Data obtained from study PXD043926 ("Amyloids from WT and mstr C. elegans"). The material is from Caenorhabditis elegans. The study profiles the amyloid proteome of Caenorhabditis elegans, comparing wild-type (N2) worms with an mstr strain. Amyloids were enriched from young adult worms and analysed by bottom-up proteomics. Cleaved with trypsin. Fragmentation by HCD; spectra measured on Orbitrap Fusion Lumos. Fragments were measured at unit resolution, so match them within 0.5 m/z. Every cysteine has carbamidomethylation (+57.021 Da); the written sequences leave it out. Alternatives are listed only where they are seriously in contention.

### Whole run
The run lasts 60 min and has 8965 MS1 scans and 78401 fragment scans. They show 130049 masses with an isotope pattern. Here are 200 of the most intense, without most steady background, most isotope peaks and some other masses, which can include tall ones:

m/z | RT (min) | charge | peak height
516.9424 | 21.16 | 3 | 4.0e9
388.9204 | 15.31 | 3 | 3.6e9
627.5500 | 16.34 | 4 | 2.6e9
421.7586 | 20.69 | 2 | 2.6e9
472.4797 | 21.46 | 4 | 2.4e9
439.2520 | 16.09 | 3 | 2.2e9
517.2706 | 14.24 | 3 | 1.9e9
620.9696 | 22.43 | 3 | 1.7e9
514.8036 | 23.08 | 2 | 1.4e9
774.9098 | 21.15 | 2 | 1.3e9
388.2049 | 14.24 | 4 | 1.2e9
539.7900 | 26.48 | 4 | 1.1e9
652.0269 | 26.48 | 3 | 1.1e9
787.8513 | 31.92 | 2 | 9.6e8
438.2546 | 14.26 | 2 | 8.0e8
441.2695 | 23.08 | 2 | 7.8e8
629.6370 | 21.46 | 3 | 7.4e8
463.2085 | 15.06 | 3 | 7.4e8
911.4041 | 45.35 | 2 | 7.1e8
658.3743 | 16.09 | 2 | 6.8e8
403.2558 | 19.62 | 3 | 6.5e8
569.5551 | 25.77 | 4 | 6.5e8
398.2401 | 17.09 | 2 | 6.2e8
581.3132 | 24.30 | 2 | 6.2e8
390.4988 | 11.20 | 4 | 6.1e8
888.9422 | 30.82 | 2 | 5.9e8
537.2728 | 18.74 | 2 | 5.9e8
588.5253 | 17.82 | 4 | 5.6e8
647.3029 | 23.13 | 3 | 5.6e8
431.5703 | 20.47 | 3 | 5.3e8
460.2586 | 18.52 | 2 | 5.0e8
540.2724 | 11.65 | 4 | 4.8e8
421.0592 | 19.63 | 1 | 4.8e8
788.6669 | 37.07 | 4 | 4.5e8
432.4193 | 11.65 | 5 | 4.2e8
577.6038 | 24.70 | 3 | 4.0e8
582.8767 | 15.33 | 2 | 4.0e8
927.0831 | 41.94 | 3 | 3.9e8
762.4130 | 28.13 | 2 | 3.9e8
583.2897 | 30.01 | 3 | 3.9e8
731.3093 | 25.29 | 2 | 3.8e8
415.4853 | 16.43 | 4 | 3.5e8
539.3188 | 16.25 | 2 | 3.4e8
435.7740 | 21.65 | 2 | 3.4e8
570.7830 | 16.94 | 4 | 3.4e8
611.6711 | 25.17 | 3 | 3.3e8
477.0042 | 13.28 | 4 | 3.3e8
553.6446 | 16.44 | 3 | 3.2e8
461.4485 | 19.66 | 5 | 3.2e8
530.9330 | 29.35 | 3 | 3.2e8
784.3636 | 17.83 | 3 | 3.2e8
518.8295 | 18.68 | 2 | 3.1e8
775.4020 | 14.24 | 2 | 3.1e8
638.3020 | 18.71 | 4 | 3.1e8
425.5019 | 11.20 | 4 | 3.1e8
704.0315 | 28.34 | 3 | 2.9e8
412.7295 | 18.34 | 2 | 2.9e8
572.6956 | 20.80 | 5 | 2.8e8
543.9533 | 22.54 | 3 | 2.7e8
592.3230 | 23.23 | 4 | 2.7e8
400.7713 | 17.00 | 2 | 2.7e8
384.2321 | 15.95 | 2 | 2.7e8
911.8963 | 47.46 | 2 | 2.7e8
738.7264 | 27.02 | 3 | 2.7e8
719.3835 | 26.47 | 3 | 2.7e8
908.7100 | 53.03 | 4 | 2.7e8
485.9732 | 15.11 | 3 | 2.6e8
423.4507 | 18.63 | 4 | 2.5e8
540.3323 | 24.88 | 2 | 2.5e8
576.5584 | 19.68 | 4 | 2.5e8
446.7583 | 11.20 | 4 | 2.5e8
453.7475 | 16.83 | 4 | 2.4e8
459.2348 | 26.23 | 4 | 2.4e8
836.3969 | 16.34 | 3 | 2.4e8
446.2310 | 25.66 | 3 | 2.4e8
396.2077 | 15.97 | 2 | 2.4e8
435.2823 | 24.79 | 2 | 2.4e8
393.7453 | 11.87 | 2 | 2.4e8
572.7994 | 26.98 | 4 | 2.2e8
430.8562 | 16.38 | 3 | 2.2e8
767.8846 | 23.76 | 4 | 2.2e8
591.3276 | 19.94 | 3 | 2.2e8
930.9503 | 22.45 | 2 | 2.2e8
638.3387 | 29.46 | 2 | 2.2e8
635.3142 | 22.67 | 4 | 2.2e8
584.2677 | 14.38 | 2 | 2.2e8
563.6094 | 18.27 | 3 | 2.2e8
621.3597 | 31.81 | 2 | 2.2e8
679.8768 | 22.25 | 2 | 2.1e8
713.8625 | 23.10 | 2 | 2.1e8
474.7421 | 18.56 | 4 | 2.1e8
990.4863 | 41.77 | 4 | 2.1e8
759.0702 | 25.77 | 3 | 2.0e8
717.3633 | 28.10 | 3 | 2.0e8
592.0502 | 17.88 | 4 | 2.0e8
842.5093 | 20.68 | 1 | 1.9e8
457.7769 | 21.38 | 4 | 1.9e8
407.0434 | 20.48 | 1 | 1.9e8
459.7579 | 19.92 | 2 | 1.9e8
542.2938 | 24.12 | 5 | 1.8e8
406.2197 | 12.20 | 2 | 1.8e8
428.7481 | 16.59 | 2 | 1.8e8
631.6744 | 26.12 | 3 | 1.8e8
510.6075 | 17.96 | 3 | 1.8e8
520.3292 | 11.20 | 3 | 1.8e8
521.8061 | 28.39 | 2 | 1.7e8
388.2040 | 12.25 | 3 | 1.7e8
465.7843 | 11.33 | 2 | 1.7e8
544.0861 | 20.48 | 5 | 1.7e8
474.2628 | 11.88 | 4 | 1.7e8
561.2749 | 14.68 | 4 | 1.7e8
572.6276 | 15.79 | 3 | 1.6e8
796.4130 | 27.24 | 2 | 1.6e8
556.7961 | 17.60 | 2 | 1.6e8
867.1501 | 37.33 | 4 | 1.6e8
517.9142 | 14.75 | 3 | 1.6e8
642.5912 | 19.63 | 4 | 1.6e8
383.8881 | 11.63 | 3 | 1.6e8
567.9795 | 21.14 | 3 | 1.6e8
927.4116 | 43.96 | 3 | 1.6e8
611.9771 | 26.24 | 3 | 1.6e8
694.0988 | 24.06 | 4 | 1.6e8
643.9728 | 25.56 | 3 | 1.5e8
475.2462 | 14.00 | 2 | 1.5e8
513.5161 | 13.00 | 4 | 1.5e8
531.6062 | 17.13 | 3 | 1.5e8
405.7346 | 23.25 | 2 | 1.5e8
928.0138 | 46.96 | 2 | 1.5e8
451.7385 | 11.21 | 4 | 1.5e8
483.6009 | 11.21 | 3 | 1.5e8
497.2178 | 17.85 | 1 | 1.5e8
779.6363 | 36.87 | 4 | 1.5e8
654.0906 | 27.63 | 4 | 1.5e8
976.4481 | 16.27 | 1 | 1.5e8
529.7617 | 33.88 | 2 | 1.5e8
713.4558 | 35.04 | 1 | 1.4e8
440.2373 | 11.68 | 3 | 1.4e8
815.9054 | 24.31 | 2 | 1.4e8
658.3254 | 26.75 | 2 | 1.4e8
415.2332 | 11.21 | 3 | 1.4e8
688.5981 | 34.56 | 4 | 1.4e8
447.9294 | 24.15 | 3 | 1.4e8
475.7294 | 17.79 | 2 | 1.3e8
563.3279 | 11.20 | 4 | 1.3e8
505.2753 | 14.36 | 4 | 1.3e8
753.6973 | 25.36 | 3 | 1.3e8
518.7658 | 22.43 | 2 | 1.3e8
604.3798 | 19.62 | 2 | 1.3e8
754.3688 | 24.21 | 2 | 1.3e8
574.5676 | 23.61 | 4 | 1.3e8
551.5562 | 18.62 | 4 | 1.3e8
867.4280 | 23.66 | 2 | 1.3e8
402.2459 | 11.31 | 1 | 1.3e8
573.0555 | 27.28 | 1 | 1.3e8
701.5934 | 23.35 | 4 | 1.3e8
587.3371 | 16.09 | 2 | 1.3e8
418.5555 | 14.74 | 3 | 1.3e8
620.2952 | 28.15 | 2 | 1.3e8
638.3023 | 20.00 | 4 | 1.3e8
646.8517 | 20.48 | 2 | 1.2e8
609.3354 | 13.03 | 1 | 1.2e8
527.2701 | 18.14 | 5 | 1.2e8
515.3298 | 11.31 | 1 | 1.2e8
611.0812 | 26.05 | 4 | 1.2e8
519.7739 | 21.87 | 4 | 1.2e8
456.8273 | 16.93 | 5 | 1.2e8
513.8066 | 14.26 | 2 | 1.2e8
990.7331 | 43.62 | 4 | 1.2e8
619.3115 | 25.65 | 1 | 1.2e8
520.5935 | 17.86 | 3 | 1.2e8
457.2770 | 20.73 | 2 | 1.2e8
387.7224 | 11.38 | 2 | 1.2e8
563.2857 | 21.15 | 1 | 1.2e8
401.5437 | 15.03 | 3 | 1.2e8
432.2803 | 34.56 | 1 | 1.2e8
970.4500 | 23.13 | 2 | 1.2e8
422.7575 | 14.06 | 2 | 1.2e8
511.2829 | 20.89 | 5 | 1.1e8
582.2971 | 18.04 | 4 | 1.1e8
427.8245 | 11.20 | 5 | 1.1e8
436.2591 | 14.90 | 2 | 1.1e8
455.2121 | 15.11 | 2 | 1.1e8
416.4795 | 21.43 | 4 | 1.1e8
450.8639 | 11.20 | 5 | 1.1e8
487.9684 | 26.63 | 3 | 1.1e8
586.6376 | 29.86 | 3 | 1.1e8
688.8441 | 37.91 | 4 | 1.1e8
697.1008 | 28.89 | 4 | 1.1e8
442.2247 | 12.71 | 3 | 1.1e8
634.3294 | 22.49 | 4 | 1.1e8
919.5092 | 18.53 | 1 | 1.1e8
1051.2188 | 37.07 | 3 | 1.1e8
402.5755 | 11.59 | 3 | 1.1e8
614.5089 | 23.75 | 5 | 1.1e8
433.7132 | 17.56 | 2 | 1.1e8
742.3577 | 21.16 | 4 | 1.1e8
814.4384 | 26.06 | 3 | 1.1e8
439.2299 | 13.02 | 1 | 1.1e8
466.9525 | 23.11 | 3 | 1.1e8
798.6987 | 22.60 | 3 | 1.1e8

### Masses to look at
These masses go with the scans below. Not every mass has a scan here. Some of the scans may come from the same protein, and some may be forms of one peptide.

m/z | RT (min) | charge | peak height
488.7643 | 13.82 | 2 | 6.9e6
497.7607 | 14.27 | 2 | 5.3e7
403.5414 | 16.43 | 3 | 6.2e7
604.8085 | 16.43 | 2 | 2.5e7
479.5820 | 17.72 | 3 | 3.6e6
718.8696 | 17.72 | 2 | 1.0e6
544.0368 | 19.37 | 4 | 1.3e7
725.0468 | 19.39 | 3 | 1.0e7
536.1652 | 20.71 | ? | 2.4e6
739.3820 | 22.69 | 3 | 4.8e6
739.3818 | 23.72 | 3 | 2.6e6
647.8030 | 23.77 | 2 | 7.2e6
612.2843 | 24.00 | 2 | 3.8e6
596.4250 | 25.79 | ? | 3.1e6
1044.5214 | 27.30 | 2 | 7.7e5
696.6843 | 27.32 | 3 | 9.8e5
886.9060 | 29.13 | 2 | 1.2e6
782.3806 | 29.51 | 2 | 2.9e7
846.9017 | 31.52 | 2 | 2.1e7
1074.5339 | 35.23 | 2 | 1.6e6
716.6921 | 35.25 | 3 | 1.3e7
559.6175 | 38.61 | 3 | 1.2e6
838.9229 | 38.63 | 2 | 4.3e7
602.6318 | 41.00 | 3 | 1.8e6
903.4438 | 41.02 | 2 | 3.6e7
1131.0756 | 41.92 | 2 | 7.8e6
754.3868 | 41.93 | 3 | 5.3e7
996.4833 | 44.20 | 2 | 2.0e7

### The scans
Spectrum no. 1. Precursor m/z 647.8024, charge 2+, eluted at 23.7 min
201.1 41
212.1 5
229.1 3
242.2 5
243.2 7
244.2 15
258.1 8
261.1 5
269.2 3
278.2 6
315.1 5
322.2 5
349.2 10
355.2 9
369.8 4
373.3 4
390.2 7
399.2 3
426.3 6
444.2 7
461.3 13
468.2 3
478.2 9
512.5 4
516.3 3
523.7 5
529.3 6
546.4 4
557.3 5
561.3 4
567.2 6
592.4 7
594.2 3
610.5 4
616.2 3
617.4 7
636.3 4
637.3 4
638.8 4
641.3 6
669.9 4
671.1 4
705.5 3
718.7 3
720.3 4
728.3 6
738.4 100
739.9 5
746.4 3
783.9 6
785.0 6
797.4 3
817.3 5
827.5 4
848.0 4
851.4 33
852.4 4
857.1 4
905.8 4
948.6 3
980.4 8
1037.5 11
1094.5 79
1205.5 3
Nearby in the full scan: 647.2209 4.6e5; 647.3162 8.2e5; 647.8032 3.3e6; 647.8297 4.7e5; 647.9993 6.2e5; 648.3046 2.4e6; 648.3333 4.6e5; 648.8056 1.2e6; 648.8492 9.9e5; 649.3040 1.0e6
Candidate peptides:
  AEGGELPYEAMK, 0.99
Annotated peaks:
- y_2, 278.2
- y_3, 349.2
- y_4, 478.2
- y_5, 641.3
- y_6, 738.4
- y_7, 851.4
- y_8, 980.4
- y_9, 1037.5
- y_10, 1094.5
- b_2, 201.1
- b_3, 258.1
- b_4, 315.1
- b_5, 444.2
- b_6, 557.3
- b_8, 817.3
- y_2-NH3, 261.1
- y_4-NH3, 461.3
- y_6-H2O, 720.3
- y_11-H2O, 1205.5
- b_7-H2O, 636.3
- a_6, 529.3
- precursor-H2O++, 638.8
- y_7 iso1, 852.4

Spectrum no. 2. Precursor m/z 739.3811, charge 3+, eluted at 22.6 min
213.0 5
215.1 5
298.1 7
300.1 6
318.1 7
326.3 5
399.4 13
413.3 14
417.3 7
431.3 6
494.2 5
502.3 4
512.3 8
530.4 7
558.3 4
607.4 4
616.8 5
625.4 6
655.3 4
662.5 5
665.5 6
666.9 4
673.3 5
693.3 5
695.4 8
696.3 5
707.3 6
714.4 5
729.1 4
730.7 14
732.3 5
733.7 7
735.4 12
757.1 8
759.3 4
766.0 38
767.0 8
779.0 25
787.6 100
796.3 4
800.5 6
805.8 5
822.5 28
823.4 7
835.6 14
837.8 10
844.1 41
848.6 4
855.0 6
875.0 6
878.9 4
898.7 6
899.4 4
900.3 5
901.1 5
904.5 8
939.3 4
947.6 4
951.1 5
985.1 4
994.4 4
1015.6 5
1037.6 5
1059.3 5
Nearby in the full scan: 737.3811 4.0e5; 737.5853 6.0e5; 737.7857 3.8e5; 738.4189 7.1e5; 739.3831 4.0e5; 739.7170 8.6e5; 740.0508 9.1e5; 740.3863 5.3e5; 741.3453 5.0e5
Candidate peptides:
  VSETIIPSQAGWNK(carb)GDSQKK, 0.20
  VSETIIPSQAGWNKGDSQK(carb)K, 0.15
The fragments leave the site open.
Annotated peaks (best match):
- y_8, 947.6
- y_12++, 695.4
- y_14++, 787.6
- y_15++, 844.1
- y_17++, 951.1
- y_18++, 1015.6
- y_19++, 1059.3
- b_5, 530.4
- b_3-H2O, 298.1
- b_4-H2O, 399.4
- b_5-H2O, 512.3
- b_6-H2O, 625.4

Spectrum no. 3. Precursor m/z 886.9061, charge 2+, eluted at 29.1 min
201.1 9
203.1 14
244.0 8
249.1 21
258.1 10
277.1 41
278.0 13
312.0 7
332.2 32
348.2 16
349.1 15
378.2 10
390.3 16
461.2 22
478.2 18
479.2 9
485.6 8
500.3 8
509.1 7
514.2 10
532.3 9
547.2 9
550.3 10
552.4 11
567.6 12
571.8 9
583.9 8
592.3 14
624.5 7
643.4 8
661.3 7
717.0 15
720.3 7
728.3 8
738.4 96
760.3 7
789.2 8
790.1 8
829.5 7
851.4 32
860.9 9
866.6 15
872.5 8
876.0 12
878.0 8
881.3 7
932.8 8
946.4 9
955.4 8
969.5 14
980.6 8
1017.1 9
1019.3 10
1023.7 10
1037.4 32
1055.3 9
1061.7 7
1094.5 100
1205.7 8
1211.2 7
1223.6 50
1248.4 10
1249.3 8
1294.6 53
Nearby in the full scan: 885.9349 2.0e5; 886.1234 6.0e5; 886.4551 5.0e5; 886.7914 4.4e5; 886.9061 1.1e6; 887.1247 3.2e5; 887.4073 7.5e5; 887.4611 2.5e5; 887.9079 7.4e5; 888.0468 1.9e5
Relative to scan 1, this peptide measures about 478.21 Da heavier. Recurring here: that scan's y_3, y_4, y_6, y_7, y_9 and y_10.
Candidate peptides:
  TTFEAEGGELPYEAMK, 0.99
Annotated peaks:
- y_3, 349.1
- y_4, 478.2
- y_6, 738.4
- y_7, 851.4
- y_9, 1037.4
- y_10, 1094.5
- y_11, 1223.6
- y_12, 1294.6
- b_2, 203.1
- b_4, 479.2
- b_5, 550.3
- y_6-H2O, 720.3
- b_3-H2O, 332.2
- b_5-H2O, 532.3
- b_6-H2O, 661.3
- b_4-H2O or y_4-NH3, 461.2
- precursor-H2O++, 878.0

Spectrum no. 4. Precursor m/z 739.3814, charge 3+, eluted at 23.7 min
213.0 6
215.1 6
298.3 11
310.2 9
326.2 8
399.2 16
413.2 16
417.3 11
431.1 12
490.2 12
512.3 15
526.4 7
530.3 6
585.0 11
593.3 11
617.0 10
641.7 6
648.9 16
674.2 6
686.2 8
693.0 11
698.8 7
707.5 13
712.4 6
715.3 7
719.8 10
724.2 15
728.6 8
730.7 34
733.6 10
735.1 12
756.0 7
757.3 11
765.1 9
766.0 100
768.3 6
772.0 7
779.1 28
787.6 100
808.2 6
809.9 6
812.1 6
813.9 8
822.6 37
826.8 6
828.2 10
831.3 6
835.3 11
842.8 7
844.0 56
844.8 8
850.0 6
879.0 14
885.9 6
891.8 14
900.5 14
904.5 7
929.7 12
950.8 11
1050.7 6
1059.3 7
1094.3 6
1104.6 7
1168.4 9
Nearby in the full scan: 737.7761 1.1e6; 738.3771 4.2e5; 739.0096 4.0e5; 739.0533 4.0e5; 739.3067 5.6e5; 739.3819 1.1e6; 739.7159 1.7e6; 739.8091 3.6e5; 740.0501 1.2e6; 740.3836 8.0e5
Candidate peptides: no peptide assigned

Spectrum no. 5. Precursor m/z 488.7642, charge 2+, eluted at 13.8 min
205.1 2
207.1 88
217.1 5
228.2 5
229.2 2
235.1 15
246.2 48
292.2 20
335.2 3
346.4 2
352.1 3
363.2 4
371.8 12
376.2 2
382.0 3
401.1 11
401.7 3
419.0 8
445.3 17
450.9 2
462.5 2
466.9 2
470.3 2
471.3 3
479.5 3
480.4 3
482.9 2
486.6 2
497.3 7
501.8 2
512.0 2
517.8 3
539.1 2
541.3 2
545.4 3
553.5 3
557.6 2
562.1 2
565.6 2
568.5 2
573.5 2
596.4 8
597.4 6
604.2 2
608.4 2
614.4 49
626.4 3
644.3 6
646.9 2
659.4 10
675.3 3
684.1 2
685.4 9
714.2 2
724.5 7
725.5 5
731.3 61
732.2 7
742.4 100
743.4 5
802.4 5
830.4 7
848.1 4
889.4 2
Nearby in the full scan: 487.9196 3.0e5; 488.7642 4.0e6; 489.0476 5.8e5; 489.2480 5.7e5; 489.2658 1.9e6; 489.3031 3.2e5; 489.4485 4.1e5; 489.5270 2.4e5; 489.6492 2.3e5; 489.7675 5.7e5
Candidate peptides:
  SFGAPRDVK, 0.99
Annotated peaks:
- y_2, 246.2
- y_5, 614.4
- y_6, 685.4
- y_7, 742.4
- y_7++, 371.8
- y_8++, 445.3
- b_2, 235.1
- b_3, 292.2
- b_4, 363.2
- b_7, 731.3
- b_8, 830.4
- y_2-H2O, 228.2
- y_5-H2O, 596.4
- y_7-H2O, 724.5
- b_2-H2O, 217.1
- a_2, 207.1
- a_4, 335.2
- a_8, 802.4
- b_7 iso1, 732.2
- y_7 iso1, 743.4

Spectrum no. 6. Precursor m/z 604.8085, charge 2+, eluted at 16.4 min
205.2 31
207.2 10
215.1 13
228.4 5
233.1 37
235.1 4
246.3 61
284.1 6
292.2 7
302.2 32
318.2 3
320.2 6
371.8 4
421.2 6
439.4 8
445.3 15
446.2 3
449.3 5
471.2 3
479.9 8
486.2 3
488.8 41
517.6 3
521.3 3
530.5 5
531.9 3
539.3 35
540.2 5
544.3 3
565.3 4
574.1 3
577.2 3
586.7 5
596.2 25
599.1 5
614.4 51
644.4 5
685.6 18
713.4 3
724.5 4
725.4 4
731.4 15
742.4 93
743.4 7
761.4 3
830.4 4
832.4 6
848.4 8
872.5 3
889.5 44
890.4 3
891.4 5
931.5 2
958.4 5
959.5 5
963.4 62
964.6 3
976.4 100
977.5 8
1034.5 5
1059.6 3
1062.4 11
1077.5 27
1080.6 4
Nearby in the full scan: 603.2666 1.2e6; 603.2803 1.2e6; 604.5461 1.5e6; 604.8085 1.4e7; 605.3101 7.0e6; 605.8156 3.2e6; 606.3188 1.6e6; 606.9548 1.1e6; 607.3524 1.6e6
Against scan 5, this peptide measures about 232.09 Da heavier. The peaks in common include that scan's y_2, y_5, y_6, y_7, y_7++ and y_8++. Moved by the same mass: that scan's b_7 to 963.4 (b_9 here), b_8 to 1062.4 (b_10 here).
Candidate peptides:
  MTSFGAPRDVK, 0.99
Annotated peaks:
- y_2, 246.3
- y_5, 614.4
- y_6, 685.6
- y_7, 742.4
- y_7++, 371.8
- y_8, 889.5
- y_8++, 445.3
- y_9, 976.4
- y_9++, 488.8
- y_10, 1077.5
- y_10++, 539.3
- b_2, 233.1
- b_3, 320.2
- b_8, 848.4
- b_9, 963.4
- b_10, 1062.4
- y_7-H2O, 724.5
- y_8-NH3, 872.5
- y_9-H2O, 958.4
- y_10-H2O, 1059.6
- b_2-H2O, 215.1
- b_3-H2O, 302.2
- b_4-H2O, 449.3
- b_6-H2O, 577.2
- b_8-H2O, 830.4
- a_2, 205.2
- a_3, 292.2
- a_10, 1034.5
- y_7 iso1, 743.4
- y_8 iso1, 890.4
- b_9 iso1, 964.6
- y_9 iso1, 977.5

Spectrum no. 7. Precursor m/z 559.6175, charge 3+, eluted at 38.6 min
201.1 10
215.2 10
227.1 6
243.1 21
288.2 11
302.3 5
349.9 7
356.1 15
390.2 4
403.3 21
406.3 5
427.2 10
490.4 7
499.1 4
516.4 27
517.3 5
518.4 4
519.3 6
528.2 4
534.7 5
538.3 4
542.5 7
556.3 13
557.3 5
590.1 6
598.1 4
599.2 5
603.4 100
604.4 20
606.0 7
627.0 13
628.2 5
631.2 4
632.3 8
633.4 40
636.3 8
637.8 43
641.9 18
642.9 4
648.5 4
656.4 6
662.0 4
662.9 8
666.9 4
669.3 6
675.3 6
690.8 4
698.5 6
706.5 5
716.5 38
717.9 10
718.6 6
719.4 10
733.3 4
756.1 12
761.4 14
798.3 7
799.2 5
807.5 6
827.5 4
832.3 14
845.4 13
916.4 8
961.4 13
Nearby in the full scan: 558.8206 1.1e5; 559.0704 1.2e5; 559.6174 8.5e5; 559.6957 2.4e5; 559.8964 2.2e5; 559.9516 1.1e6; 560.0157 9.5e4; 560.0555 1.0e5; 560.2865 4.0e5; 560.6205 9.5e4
Candidate peptides:
  LEYPEEAEISLDRL, 0.99
Annotated peaks:
- y_2, 288.2
- y_3, 403.3
- y_4, 516.4
- y_5, 603.4
- y_6, 716.5
- y_7, 845.4
- y_8, 916.4
- y_11++, 636.3
- y_12++, 717.9
- b_2, 243.1
- b_3, 406.3
- b_5, 632.3
- b_6, 761.4
- b_7, 832.3
- b_8, 961.4
- b_11++, 637.8
- y_6-H2O, 698.5
- y_7-H2O, 827.5
- a_2, 215.2
- a_6, 733.3
- y_4 iso1, 517.3
- y_5 iso1, 604.4

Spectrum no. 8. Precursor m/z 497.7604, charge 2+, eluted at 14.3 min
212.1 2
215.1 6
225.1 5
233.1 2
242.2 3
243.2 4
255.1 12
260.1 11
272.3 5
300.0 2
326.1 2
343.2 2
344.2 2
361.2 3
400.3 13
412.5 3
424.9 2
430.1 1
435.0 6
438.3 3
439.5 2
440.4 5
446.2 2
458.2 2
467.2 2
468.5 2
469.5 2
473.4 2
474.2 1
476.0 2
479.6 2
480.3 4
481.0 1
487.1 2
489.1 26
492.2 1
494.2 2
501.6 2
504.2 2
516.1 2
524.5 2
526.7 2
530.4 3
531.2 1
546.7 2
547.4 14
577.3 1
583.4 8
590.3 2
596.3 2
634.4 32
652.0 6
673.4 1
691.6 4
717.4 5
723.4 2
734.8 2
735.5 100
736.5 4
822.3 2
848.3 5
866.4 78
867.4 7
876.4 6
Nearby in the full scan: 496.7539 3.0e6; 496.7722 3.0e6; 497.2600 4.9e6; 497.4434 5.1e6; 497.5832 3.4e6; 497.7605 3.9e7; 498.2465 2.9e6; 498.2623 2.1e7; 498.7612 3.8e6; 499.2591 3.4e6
Candidate peptides:
  KMTSFGAPR, 0.99
Annotated peaks:
- y_2, 272.3
- y_4, 400.3
- y_5, 547.4
- y_6, 634.4
- y_7, 735.5
- y_8, 866.4
- b_2, 260.1
- b_3, 361.2
- b_7, 723.4
- y_2-NH3, 255.1
- y_5-NH3, 530.4
- y_7-H2O, 717.4
- b_2-H2O, 242.2
- b_2-NH3, 243.2
- precursor-H2O++, 489.1
- y_7 iso1, 736.5
- y_8 iso1, 867.4

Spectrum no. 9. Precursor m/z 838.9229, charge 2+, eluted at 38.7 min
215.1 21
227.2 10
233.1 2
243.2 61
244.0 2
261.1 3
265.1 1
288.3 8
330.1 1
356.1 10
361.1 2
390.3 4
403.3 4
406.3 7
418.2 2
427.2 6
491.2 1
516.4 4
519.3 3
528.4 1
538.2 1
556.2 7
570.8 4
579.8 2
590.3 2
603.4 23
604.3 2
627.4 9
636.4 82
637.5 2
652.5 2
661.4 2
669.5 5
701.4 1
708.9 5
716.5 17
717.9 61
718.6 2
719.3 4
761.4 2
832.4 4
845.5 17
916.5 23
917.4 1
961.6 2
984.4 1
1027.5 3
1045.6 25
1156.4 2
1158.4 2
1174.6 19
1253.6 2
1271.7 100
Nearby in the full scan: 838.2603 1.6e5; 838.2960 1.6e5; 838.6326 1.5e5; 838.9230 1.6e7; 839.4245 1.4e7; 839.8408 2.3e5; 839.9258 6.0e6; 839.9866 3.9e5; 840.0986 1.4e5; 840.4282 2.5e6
Same neutral mass as scan 7, at another charge and at about the same time. Shared peaks include scan 7's y_3, y_4, y_5, y_6, y_7, y_8, y_11++ and y_12++.
Candidate peptides:
  LEYPEEAEISLDRL, 0.99
Annotated peaks:
- y_2, 288.3
- y_3, 403.3
- y_4, 516.4
- y_5, 603.4
- y_6, 716.5
- y_7, 845.5
- y_8, 916.5
- y_9, 1045.6
- y_10, 1174.6
- y_11, 1271.7
- y_11++, 636.4
- y_12++, 717.9
- b_2, 243.2
- b_3, 406.3
- b_6, 761.4
- b_7, 832.4
- y_9-H2O, 1027.5
- y_11-H2O++, 627.4
- y_12-H2O++, 708.9
- a_2, 215.1
- y_8 iso1, 917.4

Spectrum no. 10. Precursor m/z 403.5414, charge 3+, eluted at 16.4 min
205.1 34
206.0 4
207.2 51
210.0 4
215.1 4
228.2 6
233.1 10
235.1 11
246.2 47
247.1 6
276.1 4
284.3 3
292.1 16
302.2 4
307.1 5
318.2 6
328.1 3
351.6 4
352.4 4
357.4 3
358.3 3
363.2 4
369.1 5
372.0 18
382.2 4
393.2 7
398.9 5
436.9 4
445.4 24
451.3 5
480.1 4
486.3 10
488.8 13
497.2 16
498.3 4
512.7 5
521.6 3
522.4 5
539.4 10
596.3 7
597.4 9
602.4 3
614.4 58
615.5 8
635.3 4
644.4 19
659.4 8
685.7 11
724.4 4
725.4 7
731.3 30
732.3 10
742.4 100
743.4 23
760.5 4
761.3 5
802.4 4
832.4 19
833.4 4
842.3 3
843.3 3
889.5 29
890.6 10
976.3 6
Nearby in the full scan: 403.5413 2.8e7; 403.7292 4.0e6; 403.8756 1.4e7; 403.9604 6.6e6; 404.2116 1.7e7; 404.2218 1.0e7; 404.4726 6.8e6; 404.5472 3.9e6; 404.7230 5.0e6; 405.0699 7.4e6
The same neutral mass as scan 6, at another charge and at about the same time. The peaks in common include scan 6's y_2, y_5, y_7, y_7++, y_8, y_8++, y_9++ and y_10++.
Candidate peptides:
  MTSFGAPRDVK, 0.99
Annotated peaks:
- y_2, 246.2
- y_5, 614.4
- y_7, 742.4
- y_7++, 372.0
- y_8, 889.5
- y_8++, 445.4
- y_9++, 488.8
- y_10++, 539.4
- b_2, 233.1
- y_2-H2O, 228.2
- y_5-H2O, 596.3
- y_5-NH3, 597.4
- y_7-H2O, 724.4
- y_7-NH3, 725.4
- b_2-H2O, 215.1
- b_3-H2O, 302.2
- a_2, 205.1
- a_3, 292.1
- y_5 iso1, 615.5
- y_7 iso1, 743.4
- y_8 iso1, 890.6

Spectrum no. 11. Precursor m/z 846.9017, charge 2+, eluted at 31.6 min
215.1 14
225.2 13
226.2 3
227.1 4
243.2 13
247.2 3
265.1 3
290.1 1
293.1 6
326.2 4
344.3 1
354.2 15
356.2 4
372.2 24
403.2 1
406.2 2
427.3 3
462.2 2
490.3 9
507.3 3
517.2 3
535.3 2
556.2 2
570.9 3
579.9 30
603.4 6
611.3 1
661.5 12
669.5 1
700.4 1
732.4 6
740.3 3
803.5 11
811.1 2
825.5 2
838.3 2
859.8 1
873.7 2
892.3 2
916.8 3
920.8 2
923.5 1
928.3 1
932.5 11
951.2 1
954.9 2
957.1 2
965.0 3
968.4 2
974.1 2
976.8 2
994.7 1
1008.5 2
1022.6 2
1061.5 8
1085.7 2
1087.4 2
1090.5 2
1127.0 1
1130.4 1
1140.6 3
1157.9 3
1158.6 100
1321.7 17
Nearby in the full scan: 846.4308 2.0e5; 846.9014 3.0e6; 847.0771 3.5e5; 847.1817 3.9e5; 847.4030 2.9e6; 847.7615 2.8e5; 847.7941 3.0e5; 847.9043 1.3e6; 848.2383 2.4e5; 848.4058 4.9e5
Candidate peptides:
  ELEYPEEAEISLDR, 0.99
Annotated peaks:
- y_4, 490.3
- y_5, 603.4
- y_6, 732.4
- y_7, 803.5
- y_8, 932.5
- y_9, 1061.5
- y_10, 1158.6
- y_10++, 579.9
- y_11, 1321.7
- y_11++, 661.5
- b_2, 243.2
- b_3, 372.2
- b_9, 1090.5
- y_10-H2O, 1140.6
- y_10-H2O++, 570.9
- b_2-H2O, 225.2
- b_3-H2O, 354.2
- b_4-H2O, 517.2
- a_2, 215.1
- a_4, 507.3

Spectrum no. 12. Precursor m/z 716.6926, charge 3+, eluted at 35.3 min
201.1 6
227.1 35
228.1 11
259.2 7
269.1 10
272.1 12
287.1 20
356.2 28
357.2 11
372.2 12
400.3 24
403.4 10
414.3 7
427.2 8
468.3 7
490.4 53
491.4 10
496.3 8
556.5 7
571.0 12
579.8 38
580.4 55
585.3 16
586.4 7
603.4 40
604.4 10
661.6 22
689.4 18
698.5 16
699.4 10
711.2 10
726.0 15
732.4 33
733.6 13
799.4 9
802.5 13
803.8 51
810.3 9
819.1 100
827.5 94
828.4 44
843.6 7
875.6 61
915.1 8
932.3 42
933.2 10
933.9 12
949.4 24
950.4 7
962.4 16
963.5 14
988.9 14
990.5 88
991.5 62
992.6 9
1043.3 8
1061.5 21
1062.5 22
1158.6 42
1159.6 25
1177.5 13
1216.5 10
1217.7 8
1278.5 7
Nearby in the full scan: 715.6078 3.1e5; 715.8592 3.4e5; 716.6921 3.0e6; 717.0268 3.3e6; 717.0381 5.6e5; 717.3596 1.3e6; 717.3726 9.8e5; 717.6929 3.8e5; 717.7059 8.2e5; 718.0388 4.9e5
Relative to scan 11, this peptide measures about 455.27 Da heavier. Shared peaks include that scan's y_4, y_5, y_6, y_8, y_9, y_10, y_10++ and y_11++. Moved by the same mass: that scan's b_2 to 698.5 (b_5 here), b_3 to 827.5 (b_6 here).
Candidate peptides:
  RIWELEYPEEAEISLDR, 0.99
Annotated peaks:
- y_3, 403.4
- y_4, 490.4
- y_5, 603.4
- y_6, 732.4
- y_8, 932.3
- y_9, 1061.5
- y_10, 1158.6
- y_10++, 579.8
- y_11++, 661.6
- y_12++, 726.0
- b_4, 585.3
- b_5, 698.5
- b_6, 827.5
- b_6++, 414.3
- b_7, 990.5
- b_9, 1216.5
- y_2-H2O, 272.1
- y_10-H2O++, 571.0
- a_6, 799.4
- y_4 iso1, 491.4
- y_5 iso1, 604.4
- y_6 iso1, 733.6
- b_6 iso1, 828.4
- y_8 iso1, 933.2
- b_7 iso1, 991.5
- y_10 iso1, 1159.6
- b_9 iso1, 1217.7

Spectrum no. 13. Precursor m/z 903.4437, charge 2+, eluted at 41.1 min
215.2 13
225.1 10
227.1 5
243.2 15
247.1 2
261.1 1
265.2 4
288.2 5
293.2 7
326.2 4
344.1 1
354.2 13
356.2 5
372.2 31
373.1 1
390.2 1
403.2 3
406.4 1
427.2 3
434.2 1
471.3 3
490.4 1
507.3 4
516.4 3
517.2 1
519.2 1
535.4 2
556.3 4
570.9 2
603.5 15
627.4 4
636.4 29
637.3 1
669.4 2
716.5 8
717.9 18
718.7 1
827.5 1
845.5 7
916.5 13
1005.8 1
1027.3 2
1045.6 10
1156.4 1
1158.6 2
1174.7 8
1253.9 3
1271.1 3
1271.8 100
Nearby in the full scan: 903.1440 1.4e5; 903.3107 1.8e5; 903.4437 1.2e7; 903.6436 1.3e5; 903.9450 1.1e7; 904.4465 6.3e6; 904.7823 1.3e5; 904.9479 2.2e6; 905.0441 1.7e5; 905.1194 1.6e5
Against scan 11, the neutral mass is about 113.08 Da heavier. Shared peaks include scan 11's b_2 and b_3. Moved by the same mass: that scan's y_4 to 603.5 (y_5 here), y_5 to 716.5 (y_6 here), y_6 to 845.5 (y_7 here), y_7 to 916.5 (y_8 here), y_8 to 1045.6 (y_9 here).
Candidate peptides:
  ELEYPEEAEISLDRL, 0.99
Annotated peaks:
- y_2, 288.2
- y_3, 403.2
- y_4, 516.4
- y_5, 603.5
- y_6, 716.5
- y_7, 845.5
- y_8, 916.5
- y_9, 1045.6
- y_10, 1174.7
- y_11, 1271.8
- y_11++, 636.4
- y_12++, 717.9
- b_2, 243.2
- b_3, 372.2
- b_4, 535.4
- y_7-H2O, 827.5
- y_11-H2O++, 627.4
- b_2-H2O, 225.1
- b_3-H2O, 354.2
- a_2, 215.2
- a_4, 507.3
- b_3 iso1, 373.1

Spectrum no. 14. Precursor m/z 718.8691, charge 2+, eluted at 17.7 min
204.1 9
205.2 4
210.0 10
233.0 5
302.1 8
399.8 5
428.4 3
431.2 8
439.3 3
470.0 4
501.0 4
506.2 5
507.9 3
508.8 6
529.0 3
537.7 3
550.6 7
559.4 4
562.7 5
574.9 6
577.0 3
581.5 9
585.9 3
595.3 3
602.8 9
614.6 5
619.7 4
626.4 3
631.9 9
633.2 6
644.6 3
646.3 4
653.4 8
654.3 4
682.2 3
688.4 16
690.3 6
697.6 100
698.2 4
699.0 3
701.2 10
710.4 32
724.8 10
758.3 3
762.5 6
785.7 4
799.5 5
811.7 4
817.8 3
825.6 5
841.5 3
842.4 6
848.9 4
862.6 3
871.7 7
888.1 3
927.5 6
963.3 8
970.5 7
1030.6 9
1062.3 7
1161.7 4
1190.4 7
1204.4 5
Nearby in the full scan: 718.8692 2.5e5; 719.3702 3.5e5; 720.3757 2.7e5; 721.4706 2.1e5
Compared with scan 6, this peptide measures about 228.12 Da heavier. Recurring here: that scan's b_2 and b_9. Shifted by that mass, divided by the ion's charge: scan 6's y_5 to 842.4 (y_7 here), y_7 to 970.5 (y_9 here), y_8++ to 559.4 (y_10++ here), y_9++ to 602.8 (y_11++ here), y_10++ to 653.4 (y_12++ here).
Candidate peptides:
  MTSFGAPRDVK(carb)GK, 0.80
Annotated peaks:
- y_2, 204.1
- y_7, 842.4
- y_9, 970.5
- y_10++, 559.4
- y_11++, 602.8
- y_12++, 653.4
- b_2, 233.0
- b_9, 963.3
- b_3-H2O, 302.1
- b_5-H2O, 506.2

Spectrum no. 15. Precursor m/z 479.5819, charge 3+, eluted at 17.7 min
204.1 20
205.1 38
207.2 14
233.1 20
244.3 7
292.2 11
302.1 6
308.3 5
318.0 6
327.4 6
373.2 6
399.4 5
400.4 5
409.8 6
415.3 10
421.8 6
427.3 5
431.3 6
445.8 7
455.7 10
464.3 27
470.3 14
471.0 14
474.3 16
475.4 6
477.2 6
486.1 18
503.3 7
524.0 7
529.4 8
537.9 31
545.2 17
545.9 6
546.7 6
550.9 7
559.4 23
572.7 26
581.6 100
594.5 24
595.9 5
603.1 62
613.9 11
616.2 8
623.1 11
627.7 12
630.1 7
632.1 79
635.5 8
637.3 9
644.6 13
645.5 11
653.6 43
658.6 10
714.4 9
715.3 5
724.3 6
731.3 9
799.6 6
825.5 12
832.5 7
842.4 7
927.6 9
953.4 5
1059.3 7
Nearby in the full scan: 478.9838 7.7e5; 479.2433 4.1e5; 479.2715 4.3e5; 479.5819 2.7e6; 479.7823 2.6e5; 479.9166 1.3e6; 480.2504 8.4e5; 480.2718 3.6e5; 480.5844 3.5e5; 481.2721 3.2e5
Candidate peptides: no peptide assigned

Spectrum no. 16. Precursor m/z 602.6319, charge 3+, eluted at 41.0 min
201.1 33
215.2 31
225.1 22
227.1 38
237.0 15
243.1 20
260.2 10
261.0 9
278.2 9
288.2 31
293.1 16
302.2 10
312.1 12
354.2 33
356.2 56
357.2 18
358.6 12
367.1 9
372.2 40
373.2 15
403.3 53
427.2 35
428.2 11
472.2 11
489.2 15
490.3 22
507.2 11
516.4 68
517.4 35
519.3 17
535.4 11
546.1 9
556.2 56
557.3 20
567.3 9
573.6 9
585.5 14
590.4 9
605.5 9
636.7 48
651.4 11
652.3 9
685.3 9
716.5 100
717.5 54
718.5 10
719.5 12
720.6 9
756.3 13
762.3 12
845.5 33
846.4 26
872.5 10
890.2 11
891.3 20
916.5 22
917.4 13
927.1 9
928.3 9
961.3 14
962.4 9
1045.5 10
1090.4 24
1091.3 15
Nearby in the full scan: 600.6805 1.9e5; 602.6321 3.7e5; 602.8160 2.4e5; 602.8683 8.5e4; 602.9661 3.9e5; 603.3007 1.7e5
Same neutral mass as scan 13, at another charge and at about the same time. Shared peaks include that scan's b_4, y_2, y_3, y_4, y_6, y_7, y_8 and y_9.
Candidate peptides:
  ELEYPEEAEISLDRL, 0.99
Annotated peaks:
- y_2, 288.2
- y_3, 403.3
- y_4, 516.4
- y_5++, 302.2
- y_6, 716.5
- y_7, 845.5
- y_8, 916.5
- y_9, 1045.5
- b_2, 243.1
- b_3, 372.2
- b_4, 535.4
- b_8, 961.3
- b_9, 1090.4
- b_8-H2O++, 472.2
- a_2, 215.2
- y_11++ or b_11-H2O++, 636.7
- y_6 iso1, 717.5
- y_8 iso1, 917.4
- b_8 iso1, 962.4
- b_9 iso1, 1091.3

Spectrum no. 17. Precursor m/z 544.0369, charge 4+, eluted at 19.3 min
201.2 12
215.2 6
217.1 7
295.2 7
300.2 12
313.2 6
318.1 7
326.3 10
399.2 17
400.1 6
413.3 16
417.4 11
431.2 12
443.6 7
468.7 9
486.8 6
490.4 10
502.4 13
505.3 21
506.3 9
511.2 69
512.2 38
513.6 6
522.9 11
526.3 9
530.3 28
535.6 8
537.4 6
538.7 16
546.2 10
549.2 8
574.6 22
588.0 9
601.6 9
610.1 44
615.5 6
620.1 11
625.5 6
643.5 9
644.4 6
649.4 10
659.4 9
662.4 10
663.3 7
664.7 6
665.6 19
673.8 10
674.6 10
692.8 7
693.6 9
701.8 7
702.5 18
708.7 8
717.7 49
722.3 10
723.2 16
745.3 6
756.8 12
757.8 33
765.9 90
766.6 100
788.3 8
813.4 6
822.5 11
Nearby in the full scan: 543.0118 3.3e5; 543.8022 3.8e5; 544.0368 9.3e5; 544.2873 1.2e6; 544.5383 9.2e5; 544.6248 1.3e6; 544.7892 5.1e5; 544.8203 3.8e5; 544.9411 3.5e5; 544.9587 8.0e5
Candidate peptides:
  VSETIIPSQAGWNKGDSQKK, 0.99
Annotated peaks:
- y_4, 490.4
- y_6, 662.4
- y_10++, 574.6
- y_11++, 610.1
- y_12++, 673.8
- y_13++, 717.7
- y_14++, 765.9
- y_14+++, 511.2
- y_15++, 822.5
- b_4, 417.4
- b_5, 530.3
- b_6, 643.5
- b_4-H2O, 399.2
- b_6-H2O, 625.5
- b_4-H2O iso1, 400.1

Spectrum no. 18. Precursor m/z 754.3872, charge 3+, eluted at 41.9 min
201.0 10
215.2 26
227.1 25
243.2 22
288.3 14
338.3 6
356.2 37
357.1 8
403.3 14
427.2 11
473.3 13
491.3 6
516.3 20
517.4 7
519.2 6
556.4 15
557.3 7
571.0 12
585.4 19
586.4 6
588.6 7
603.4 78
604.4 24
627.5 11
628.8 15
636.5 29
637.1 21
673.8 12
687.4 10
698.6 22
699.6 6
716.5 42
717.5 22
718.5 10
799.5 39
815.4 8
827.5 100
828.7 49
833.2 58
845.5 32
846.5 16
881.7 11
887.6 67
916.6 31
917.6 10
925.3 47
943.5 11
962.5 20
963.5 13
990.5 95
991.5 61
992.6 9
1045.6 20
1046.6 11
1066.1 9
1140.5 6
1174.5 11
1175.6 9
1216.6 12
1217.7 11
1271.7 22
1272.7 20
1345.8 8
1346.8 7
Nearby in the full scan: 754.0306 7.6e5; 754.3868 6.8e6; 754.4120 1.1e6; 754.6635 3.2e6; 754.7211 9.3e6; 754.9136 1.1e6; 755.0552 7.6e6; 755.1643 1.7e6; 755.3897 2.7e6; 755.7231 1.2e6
Compared with scan 12, the neutral mass is about 113.08 Da heavier. Recurring here: scan 12's b_6, b_7 and b_9. Moved by the same mass: that scan's y_3 to 516.3 (y_4 here), y_4 to 603.4 (y_5 here), y_5 to 716.5 (y_6 here), y_6 to 845.5 (y_7 here), y_8 to 1045.6 (y_9 here).
Candidate peptides:
  RIWELEYPEEAEISLDRL, 0.99
Annotated peaks:
- y_2, 288.3
- y_3, 403.3
- y_4, 516.3
- y_5, 603.4
- y_6, 716.5
- y_7, 845.5
- y_8, 916.6
- y_9, 1045.6
- y_10, 1174.5
- y_11, 1271.7
- y_11++, 636.5
- b_6, 827.5
- b_7, 990.5
- b_9, 1216.6
- b_10, 1345.8
- b_10++, 673.8
- y_11-H2O++, 627.5
- a_6, 799.5
- a_7, 962.5
- b_4 or y_5-H2O, 585.4
- y_4 iso1, 517.4
- y_5 iso1, 604.4
- y_6 iso1, 717.5
- y_7 iso1, 846.5
- y_8 iso1, 917.6
- b_7 iso1, 991.5
- y_9 iso1, 1046.6
- y_10 iso1, 1175.6
- y_11 iso1, 1272.7
- b_10 iso1, 1346.8

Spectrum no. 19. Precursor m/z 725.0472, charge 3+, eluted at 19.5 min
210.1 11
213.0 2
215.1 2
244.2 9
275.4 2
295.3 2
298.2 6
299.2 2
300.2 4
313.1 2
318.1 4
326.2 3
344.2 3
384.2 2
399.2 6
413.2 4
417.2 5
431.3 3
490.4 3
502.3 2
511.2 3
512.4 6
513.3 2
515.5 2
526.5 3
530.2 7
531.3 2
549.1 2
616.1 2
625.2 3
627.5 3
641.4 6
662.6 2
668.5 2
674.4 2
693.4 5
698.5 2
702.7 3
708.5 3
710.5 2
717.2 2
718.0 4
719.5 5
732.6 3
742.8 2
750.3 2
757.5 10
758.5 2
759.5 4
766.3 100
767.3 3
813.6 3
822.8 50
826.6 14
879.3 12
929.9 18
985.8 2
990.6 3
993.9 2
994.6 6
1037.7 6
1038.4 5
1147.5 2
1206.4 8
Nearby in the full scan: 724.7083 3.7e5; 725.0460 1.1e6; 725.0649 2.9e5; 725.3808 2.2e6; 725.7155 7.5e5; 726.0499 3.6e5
The same neutral mass as scan 17, at another charge and at about the same time. Recurring here: scan 17's b_4, b_5, y_4, y_14++ and y_15++.
Candidate peptides:
  VSETIIPSQAGWNKGDSQKK, 0.99
Annotated peaks:
- y_2, 275.4
- y_4, 490.4
- y_10, 1147.5
- y_14++, 766.3
- y_15++, 822.8
- y_16++, 879.3
- y_17++, 929.9
- y_19++, 1037.7
- b_4, 417.2
- b_5, 530.2
- b_3-H2O, 298.2
- b_4-H2O, 399.2
- b_5 iso1, 531.3

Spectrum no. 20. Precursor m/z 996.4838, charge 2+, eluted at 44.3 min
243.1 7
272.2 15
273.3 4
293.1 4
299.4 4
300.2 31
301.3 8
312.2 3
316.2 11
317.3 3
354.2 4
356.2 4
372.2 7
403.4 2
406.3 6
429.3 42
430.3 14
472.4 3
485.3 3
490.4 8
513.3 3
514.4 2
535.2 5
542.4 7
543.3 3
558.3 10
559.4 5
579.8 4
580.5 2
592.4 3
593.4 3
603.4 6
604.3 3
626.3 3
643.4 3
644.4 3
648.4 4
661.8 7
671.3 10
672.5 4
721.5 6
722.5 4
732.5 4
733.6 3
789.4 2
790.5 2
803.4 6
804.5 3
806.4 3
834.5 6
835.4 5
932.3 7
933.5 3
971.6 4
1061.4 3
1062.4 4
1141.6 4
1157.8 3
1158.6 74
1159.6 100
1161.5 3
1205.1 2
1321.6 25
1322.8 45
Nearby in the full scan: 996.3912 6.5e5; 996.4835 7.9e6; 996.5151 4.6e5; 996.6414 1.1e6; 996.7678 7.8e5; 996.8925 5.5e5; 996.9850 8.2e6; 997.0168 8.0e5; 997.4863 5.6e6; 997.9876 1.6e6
Compared with scan 12, this peptide measures about 156.10 Da lighter. The peaks in common include that scan's y_4, y_5, y_6, y_10 and y_10++. Moved by the same mass: scan 12's b_4 to 429.3 (b_3 here), b_5 to 542.4 (b_4 here), b_6 to 671.3 (b_5 here), b_7 to 834.5 (b_6 here).
Candidate peptides:
  IWELEYPEEAEISLDR, 0.99
Annotated peaks:
- y_4, 490.4
- y_5, 603.4
- y_6, 732.5
- y_7, 803.4
- y_10, 1158.6
- y_10++, 579.8
- y_11, 1321.6
- b_2, 300.2
- b_3, 429.3
- b_4, 542.4
- b_5, 671.3
- b_6, 834.5
- y_4-H2O, 472.4
- y_10-NH3, 1141.6
- a_5, 643.4
- a_6, 806.4
- a_2 or y_2-H2O, 272.2
- b_3 iso1, 430.3
- b_4 iso1, 543.3
- y_5 iso1, 604.3
- b_5 iso1, 672.5
- y_7 iso1, 804.5

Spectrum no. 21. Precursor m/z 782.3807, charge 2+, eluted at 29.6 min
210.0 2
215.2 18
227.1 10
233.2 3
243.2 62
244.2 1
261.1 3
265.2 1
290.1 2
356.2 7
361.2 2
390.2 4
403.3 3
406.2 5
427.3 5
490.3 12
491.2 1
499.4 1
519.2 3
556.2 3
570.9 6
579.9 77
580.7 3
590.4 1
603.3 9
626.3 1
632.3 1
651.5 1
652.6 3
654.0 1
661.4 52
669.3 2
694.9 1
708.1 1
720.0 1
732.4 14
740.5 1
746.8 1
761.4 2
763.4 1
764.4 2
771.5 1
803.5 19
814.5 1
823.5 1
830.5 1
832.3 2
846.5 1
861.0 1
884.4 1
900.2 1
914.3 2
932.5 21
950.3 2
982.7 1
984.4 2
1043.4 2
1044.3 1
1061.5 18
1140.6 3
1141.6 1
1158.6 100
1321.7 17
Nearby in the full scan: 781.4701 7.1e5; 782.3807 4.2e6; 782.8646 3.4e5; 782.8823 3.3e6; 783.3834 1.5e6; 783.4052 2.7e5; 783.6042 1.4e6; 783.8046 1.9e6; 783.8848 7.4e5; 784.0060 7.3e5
Against scan 7, this peptide measures about 113.08 Da lighter. The peaks in common include that scan's b_2 and b_3. Moved by the same mass: that scan's y_3 to 290.1 (y_2 here), y_4 to 403.3 (y_3 here), y_5 to 490.3 (y_4 here), y_6 to 603.3 (y_5 here), y_7 to 732.4 (y_6 here).
Candidate peptides:
  LEYPEEAEISLDR, 0.99
Annotated peaks:
- y_2, 290.1
- y_3, 403.3
- y_4, 490.3
- y_5, 603.3
- y_6, 732.4
- y_7, 803.5
- y_8, 932.5
- y_9, 1061.5
- y_10, 1158.6
- y_10++, 579.9
- y_11, 1321.7
- y_11++, 661.4
- b_2, 243.2
- b_3, 406.2
- y_10-H2O, 1140.6
- y_10-H2O++, 570.9
- y_11-H2O++, 652.6
- a_2, 215.2
- y_4 iso1, 491.2

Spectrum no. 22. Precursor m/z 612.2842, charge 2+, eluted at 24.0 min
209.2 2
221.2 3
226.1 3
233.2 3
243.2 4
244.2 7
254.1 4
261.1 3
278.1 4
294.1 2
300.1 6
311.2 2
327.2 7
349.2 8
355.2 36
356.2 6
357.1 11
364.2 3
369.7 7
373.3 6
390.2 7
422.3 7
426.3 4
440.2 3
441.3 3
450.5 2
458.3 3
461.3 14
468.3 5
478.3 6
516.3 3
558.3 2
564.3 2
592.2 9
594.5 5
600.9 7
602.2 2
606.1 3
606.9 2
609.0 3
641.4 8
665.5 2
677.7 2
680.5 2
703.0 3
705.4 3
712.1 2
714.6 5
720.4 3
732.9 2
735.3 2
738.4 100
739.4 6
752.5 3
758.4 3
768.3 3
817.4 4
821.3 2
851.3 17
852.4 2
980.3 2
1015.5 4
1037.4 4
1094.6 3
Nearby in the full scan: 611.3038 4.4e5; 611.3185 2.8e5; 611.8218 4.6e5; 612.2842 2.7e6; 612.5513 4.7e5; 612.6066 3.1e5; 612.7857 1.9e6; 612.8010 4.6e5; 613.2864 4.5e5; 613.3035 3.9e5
Against scan 1, this peptide measures about 71.04 Da lighter. The peaks in common include that scan's y_2, y_3, y_4, y_5, y_6, y_7 and y_10. Shifted by that mass: that scan's b_4 to 244.2 (b_3 here), b_5 to 373.3 (b_4 here).
Candidate peptides:
  EGGELPYEAMK, 0.99
Annotated peaks:
- y_2, 278.1
- y_3, 349.2
- y_4, 478.3
- y_5, 641.4
- y_6, 738.4
- y_6++, 369.7
- y_7, 851.3
- y_7++, 426.3
- y_10, 1094.6
- b_3, 244.2
- b_4, 373.3
- y_4-NH3, 461.3
- y_6-H2O, 720.4
- b_3-H2O, 226.1
- b_4-H2O, 355.2
- b_5-H2O, 468.3
- y_6 iso1, 739.4
- y_7 iso1, 852.4

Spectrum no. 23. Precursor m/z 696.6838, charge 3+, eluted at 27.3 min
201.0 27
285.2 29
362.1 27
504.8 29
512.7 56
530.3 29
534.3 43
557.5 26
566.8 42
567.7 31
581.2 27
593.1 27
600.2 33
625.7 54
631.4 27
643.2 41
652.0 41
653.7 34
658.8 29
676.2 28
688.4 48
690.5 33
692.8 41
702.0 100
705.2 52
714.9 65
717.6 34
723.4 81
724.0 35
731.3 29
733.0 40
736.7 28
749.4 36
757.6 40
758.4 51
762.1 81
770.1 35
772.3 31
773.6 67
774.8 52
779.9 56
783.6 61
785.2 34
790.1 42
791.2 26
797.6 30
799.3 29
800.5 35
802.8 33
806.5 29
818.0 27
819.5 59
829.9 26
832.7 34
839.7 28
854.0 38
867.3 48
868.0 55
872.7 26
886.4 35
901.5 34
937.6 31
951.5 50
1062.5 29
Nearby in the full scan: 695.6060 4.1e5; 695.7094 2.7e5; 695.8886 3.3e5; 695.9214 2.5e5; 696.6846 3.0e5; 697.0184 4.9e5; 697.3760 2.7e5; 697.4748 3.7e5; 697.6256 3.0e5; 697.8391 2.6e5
Relative to scan 17, this peptide measures about 85.09 Da lighter. Recurring here: that scan's b_5 and b_6. Moved by the same mass, divided by the ion's charge: that scan's y_12++ to 631.4 (y_11++ here), y_14++ to 723.4 (y_13++ here), y_15++ to 779.9 (y_14++ here).
Candidate peptides:
  VSETIIPSQAGWNK(carb)GDSQK, 0.90
Annotated peaks:
- y_3, 362.1
- y_5, 534.3
- y_6, 705.2
- y_7, 819.5
- y_9, 1062.5
- y_11++, 631.4
- y_13++, 723.4
- y_14++, 779.9
- y_17++, 951.5
- b_5, 530.3
- b_6, 643.2
- b_13++, 692.8
- b_15++, 806.5
- b_10-H2O++, 504.8
- a_8, 799.3

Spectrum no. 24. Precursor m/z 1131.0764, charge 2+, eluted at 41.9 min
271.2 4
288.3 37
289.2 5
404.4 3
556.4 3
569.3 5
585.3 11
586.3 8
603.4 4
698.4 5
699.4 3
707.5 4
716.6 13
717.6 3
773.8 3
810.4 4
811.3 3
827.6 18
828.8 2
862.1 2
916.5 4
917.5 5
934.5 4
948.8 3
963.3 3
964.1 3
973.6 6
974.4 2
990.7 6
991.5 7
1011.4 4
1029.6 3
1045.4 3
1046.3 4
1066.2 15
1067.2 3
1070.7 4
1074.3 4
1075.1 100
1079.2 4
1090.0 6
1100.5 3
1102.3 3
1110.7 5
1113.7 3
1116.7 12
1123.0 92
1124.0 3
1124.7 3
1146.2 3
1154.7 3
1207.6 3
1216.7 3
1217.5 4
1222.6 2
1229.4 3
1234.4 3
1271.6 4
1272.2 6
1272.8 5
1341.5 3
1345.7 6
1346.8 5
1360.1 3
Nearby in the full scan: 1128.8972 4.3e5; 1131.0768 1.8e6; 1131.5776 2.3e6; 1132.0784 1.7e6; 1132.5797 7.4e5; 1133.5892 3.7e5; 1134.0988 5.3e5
Same neutral mass as scan 18, at another charge and at about the same time. Recurring here: scan 18's b_6, b_7, b_9, b_10, y_2, y_5, y_6 and y_8.
Candidate peptides:
  RIWELEYPEEAEISLDRL, 0.99
Annotated peaks:
- y_2, 288.3
- y_5, 603.4
- y_6, 716.6
- y_8, 916.5
- b_4, 585.3
- b_6, 827.6
- b_7, 990.7
- b_9, 1216.7
- b_10, 1345.7
- y_2-NH3, 271.2
- b_6-NH3, 810.4
- b_7-NH3, 973.6
- b_8-NH3, 1070.7
- precursor-NH3++, 1123.0
- y_6 iso1, 717.6
- b_6 iso1, 828.8
- b_7-NH3 iso1, 974.4
- b_10 iso1, 1346.8

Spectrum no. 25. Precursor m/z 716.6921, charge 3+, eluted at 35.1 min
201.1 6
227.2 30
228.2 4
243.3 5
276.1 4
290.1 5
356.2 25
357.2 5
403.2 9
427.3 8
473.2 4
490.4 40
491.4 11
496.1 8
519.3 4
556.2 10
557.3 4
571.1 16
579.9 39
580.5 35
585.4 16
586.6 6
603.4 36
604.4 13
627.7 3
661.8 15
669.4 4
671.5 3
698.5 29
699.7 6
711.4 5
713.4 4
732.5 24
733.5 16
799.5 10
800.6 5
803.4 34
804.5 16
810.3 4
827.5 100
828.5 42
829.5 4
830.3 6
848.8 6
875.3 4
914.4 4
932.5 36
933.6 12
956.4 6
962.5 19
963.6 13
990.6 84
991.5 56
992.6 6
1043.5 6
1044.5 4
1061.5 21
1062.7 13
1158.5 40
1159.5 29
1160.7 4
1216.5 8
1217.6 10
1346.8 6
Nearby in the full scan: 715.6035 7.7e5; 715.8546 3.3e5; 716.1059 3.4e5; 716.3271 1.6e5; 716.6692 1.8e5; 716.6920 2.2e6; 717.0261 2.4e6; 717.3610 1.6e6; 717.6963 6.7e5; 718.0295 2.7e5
Same precursor as scan 12 and at about the same time. The peaks in common include that scan's y_4, y_5, y_6, y_8, y_9, y_10, y_10++ and y_11++.
Candidate peptides:
  RIWELEYPEEAEISLDR, 0.99
Annotated peaks:
- y_3, 403.2
- y_4, 490.4
- y_5, 603.4
- y_6, 732.5
- y_7, 803.4
- y_8, 932.5
- y_9, 1061.5
- y_10, 1158.5
- y_10++, 579.9
- y_11++, 661.8
- b_4, 585.4
- b_5, 698.5
- b_6, 827.5
- b_7, 990.6
- b_9, 1216.5
- b_13++, 830.3
- y_4-NH3, 473.2
- y_9-H2O, 1043.5
- y_10-H2O++, 571.1
- a_6, 799.5
- a_7, 962.5
- y_4 iso1, 491.4
- b_4 iso1, 586.6
- y_5 iso1, 604.4
- y_7 iso1, 804.5
- b_6 iso1, 828.5
- y_8 iso1, 933.6
- b_7 iso1, 991.5
- y_9-H2O iso1, 1044.5
- y_9 iso1, 1062.7
- y_10 iso1, 1159.5

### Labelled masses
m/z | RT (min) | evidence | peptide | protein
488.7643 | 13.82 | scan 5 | SFGAPRDVK | unc-87
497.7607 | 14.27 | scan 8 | KMTSFGAPR | unc-87
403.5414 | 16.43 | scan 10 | MTSFGAPRDVK | unc-87
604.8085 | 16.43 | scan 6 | MTSFGAPRDVK | unc-87
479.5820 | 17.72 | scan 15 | unknown | -
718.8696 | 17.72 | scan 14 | MTSFGAPRDVK(carb)GK (uncertain) | unc-87, if the peptide is right
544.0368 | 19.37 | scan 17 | VSETIIPSQAGWNKGDSQKK | unc-87
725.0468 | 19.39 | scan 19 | VSETIIPSQAGWNKGDSQKK | unc-87
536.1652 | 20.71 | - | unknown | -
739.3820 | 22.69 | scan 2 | VSETIIPSQAGWNK(carb)GDSQKK (only a guess) | unc-87, if the peptide is right
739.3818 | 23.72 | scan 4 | unknown | -
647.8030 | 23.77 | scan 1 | AEGGELPYEAMK | unc-87
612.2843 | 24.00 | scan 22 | EGGELPYEAMK | unc-87
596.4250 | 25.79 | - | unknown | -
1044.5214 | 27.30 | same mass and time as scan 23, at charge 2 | VSETIIPSQAGWNK(carb)GDSQK | unc-87
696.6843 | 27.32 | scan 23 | VSETIIPSQAGWNK(carb)GDSQK | unc-87
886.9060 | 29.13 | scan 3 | TTFEAEGGELPYEAMK | unc-87
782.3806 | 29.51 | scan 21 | LEYPEEAEISLDR | unc-87
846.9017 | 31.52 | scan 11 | ELEYPEEAEISLDR | unc-87
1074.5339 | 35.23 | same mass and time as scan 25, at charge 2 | RIWELEYPEEAEISLDR | unc-87
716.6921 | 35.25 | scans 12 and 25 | RIWELEYPEEAEISLDR | unc-87
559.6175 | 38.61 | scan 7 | LEYPEEAEISLDRL | unc-87
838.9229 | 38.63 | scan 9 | LEYPEEAEISLDRL | unc-87
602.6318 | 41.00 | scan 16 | ELEYPEEAEISLDRL | unc-87
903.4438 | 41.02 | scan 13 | ELEYPEEAEISLDRL | unc-87
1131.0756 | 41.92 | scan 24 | RIWELEYPEEAEISLDRL | unc-87
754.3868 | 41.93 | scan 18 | RIWELEYPEEAEISLDRL | unc-87
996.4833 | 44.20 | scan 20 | IWELEYPEEAEISLDR | unc-87

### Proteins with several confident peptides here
- Scans 1, 3, 5, 6, 7, 8, 9, 10, 11, 12, 13, 16, 17, 18, 19, 20, 21, 22, 23, 24 and 25: 15 peptides of Protein unc-87 (unc-87, P37806). These scans cover residues 496-542 and 548-565 of its 565 residues. Scans 2 and 14 may belong here too.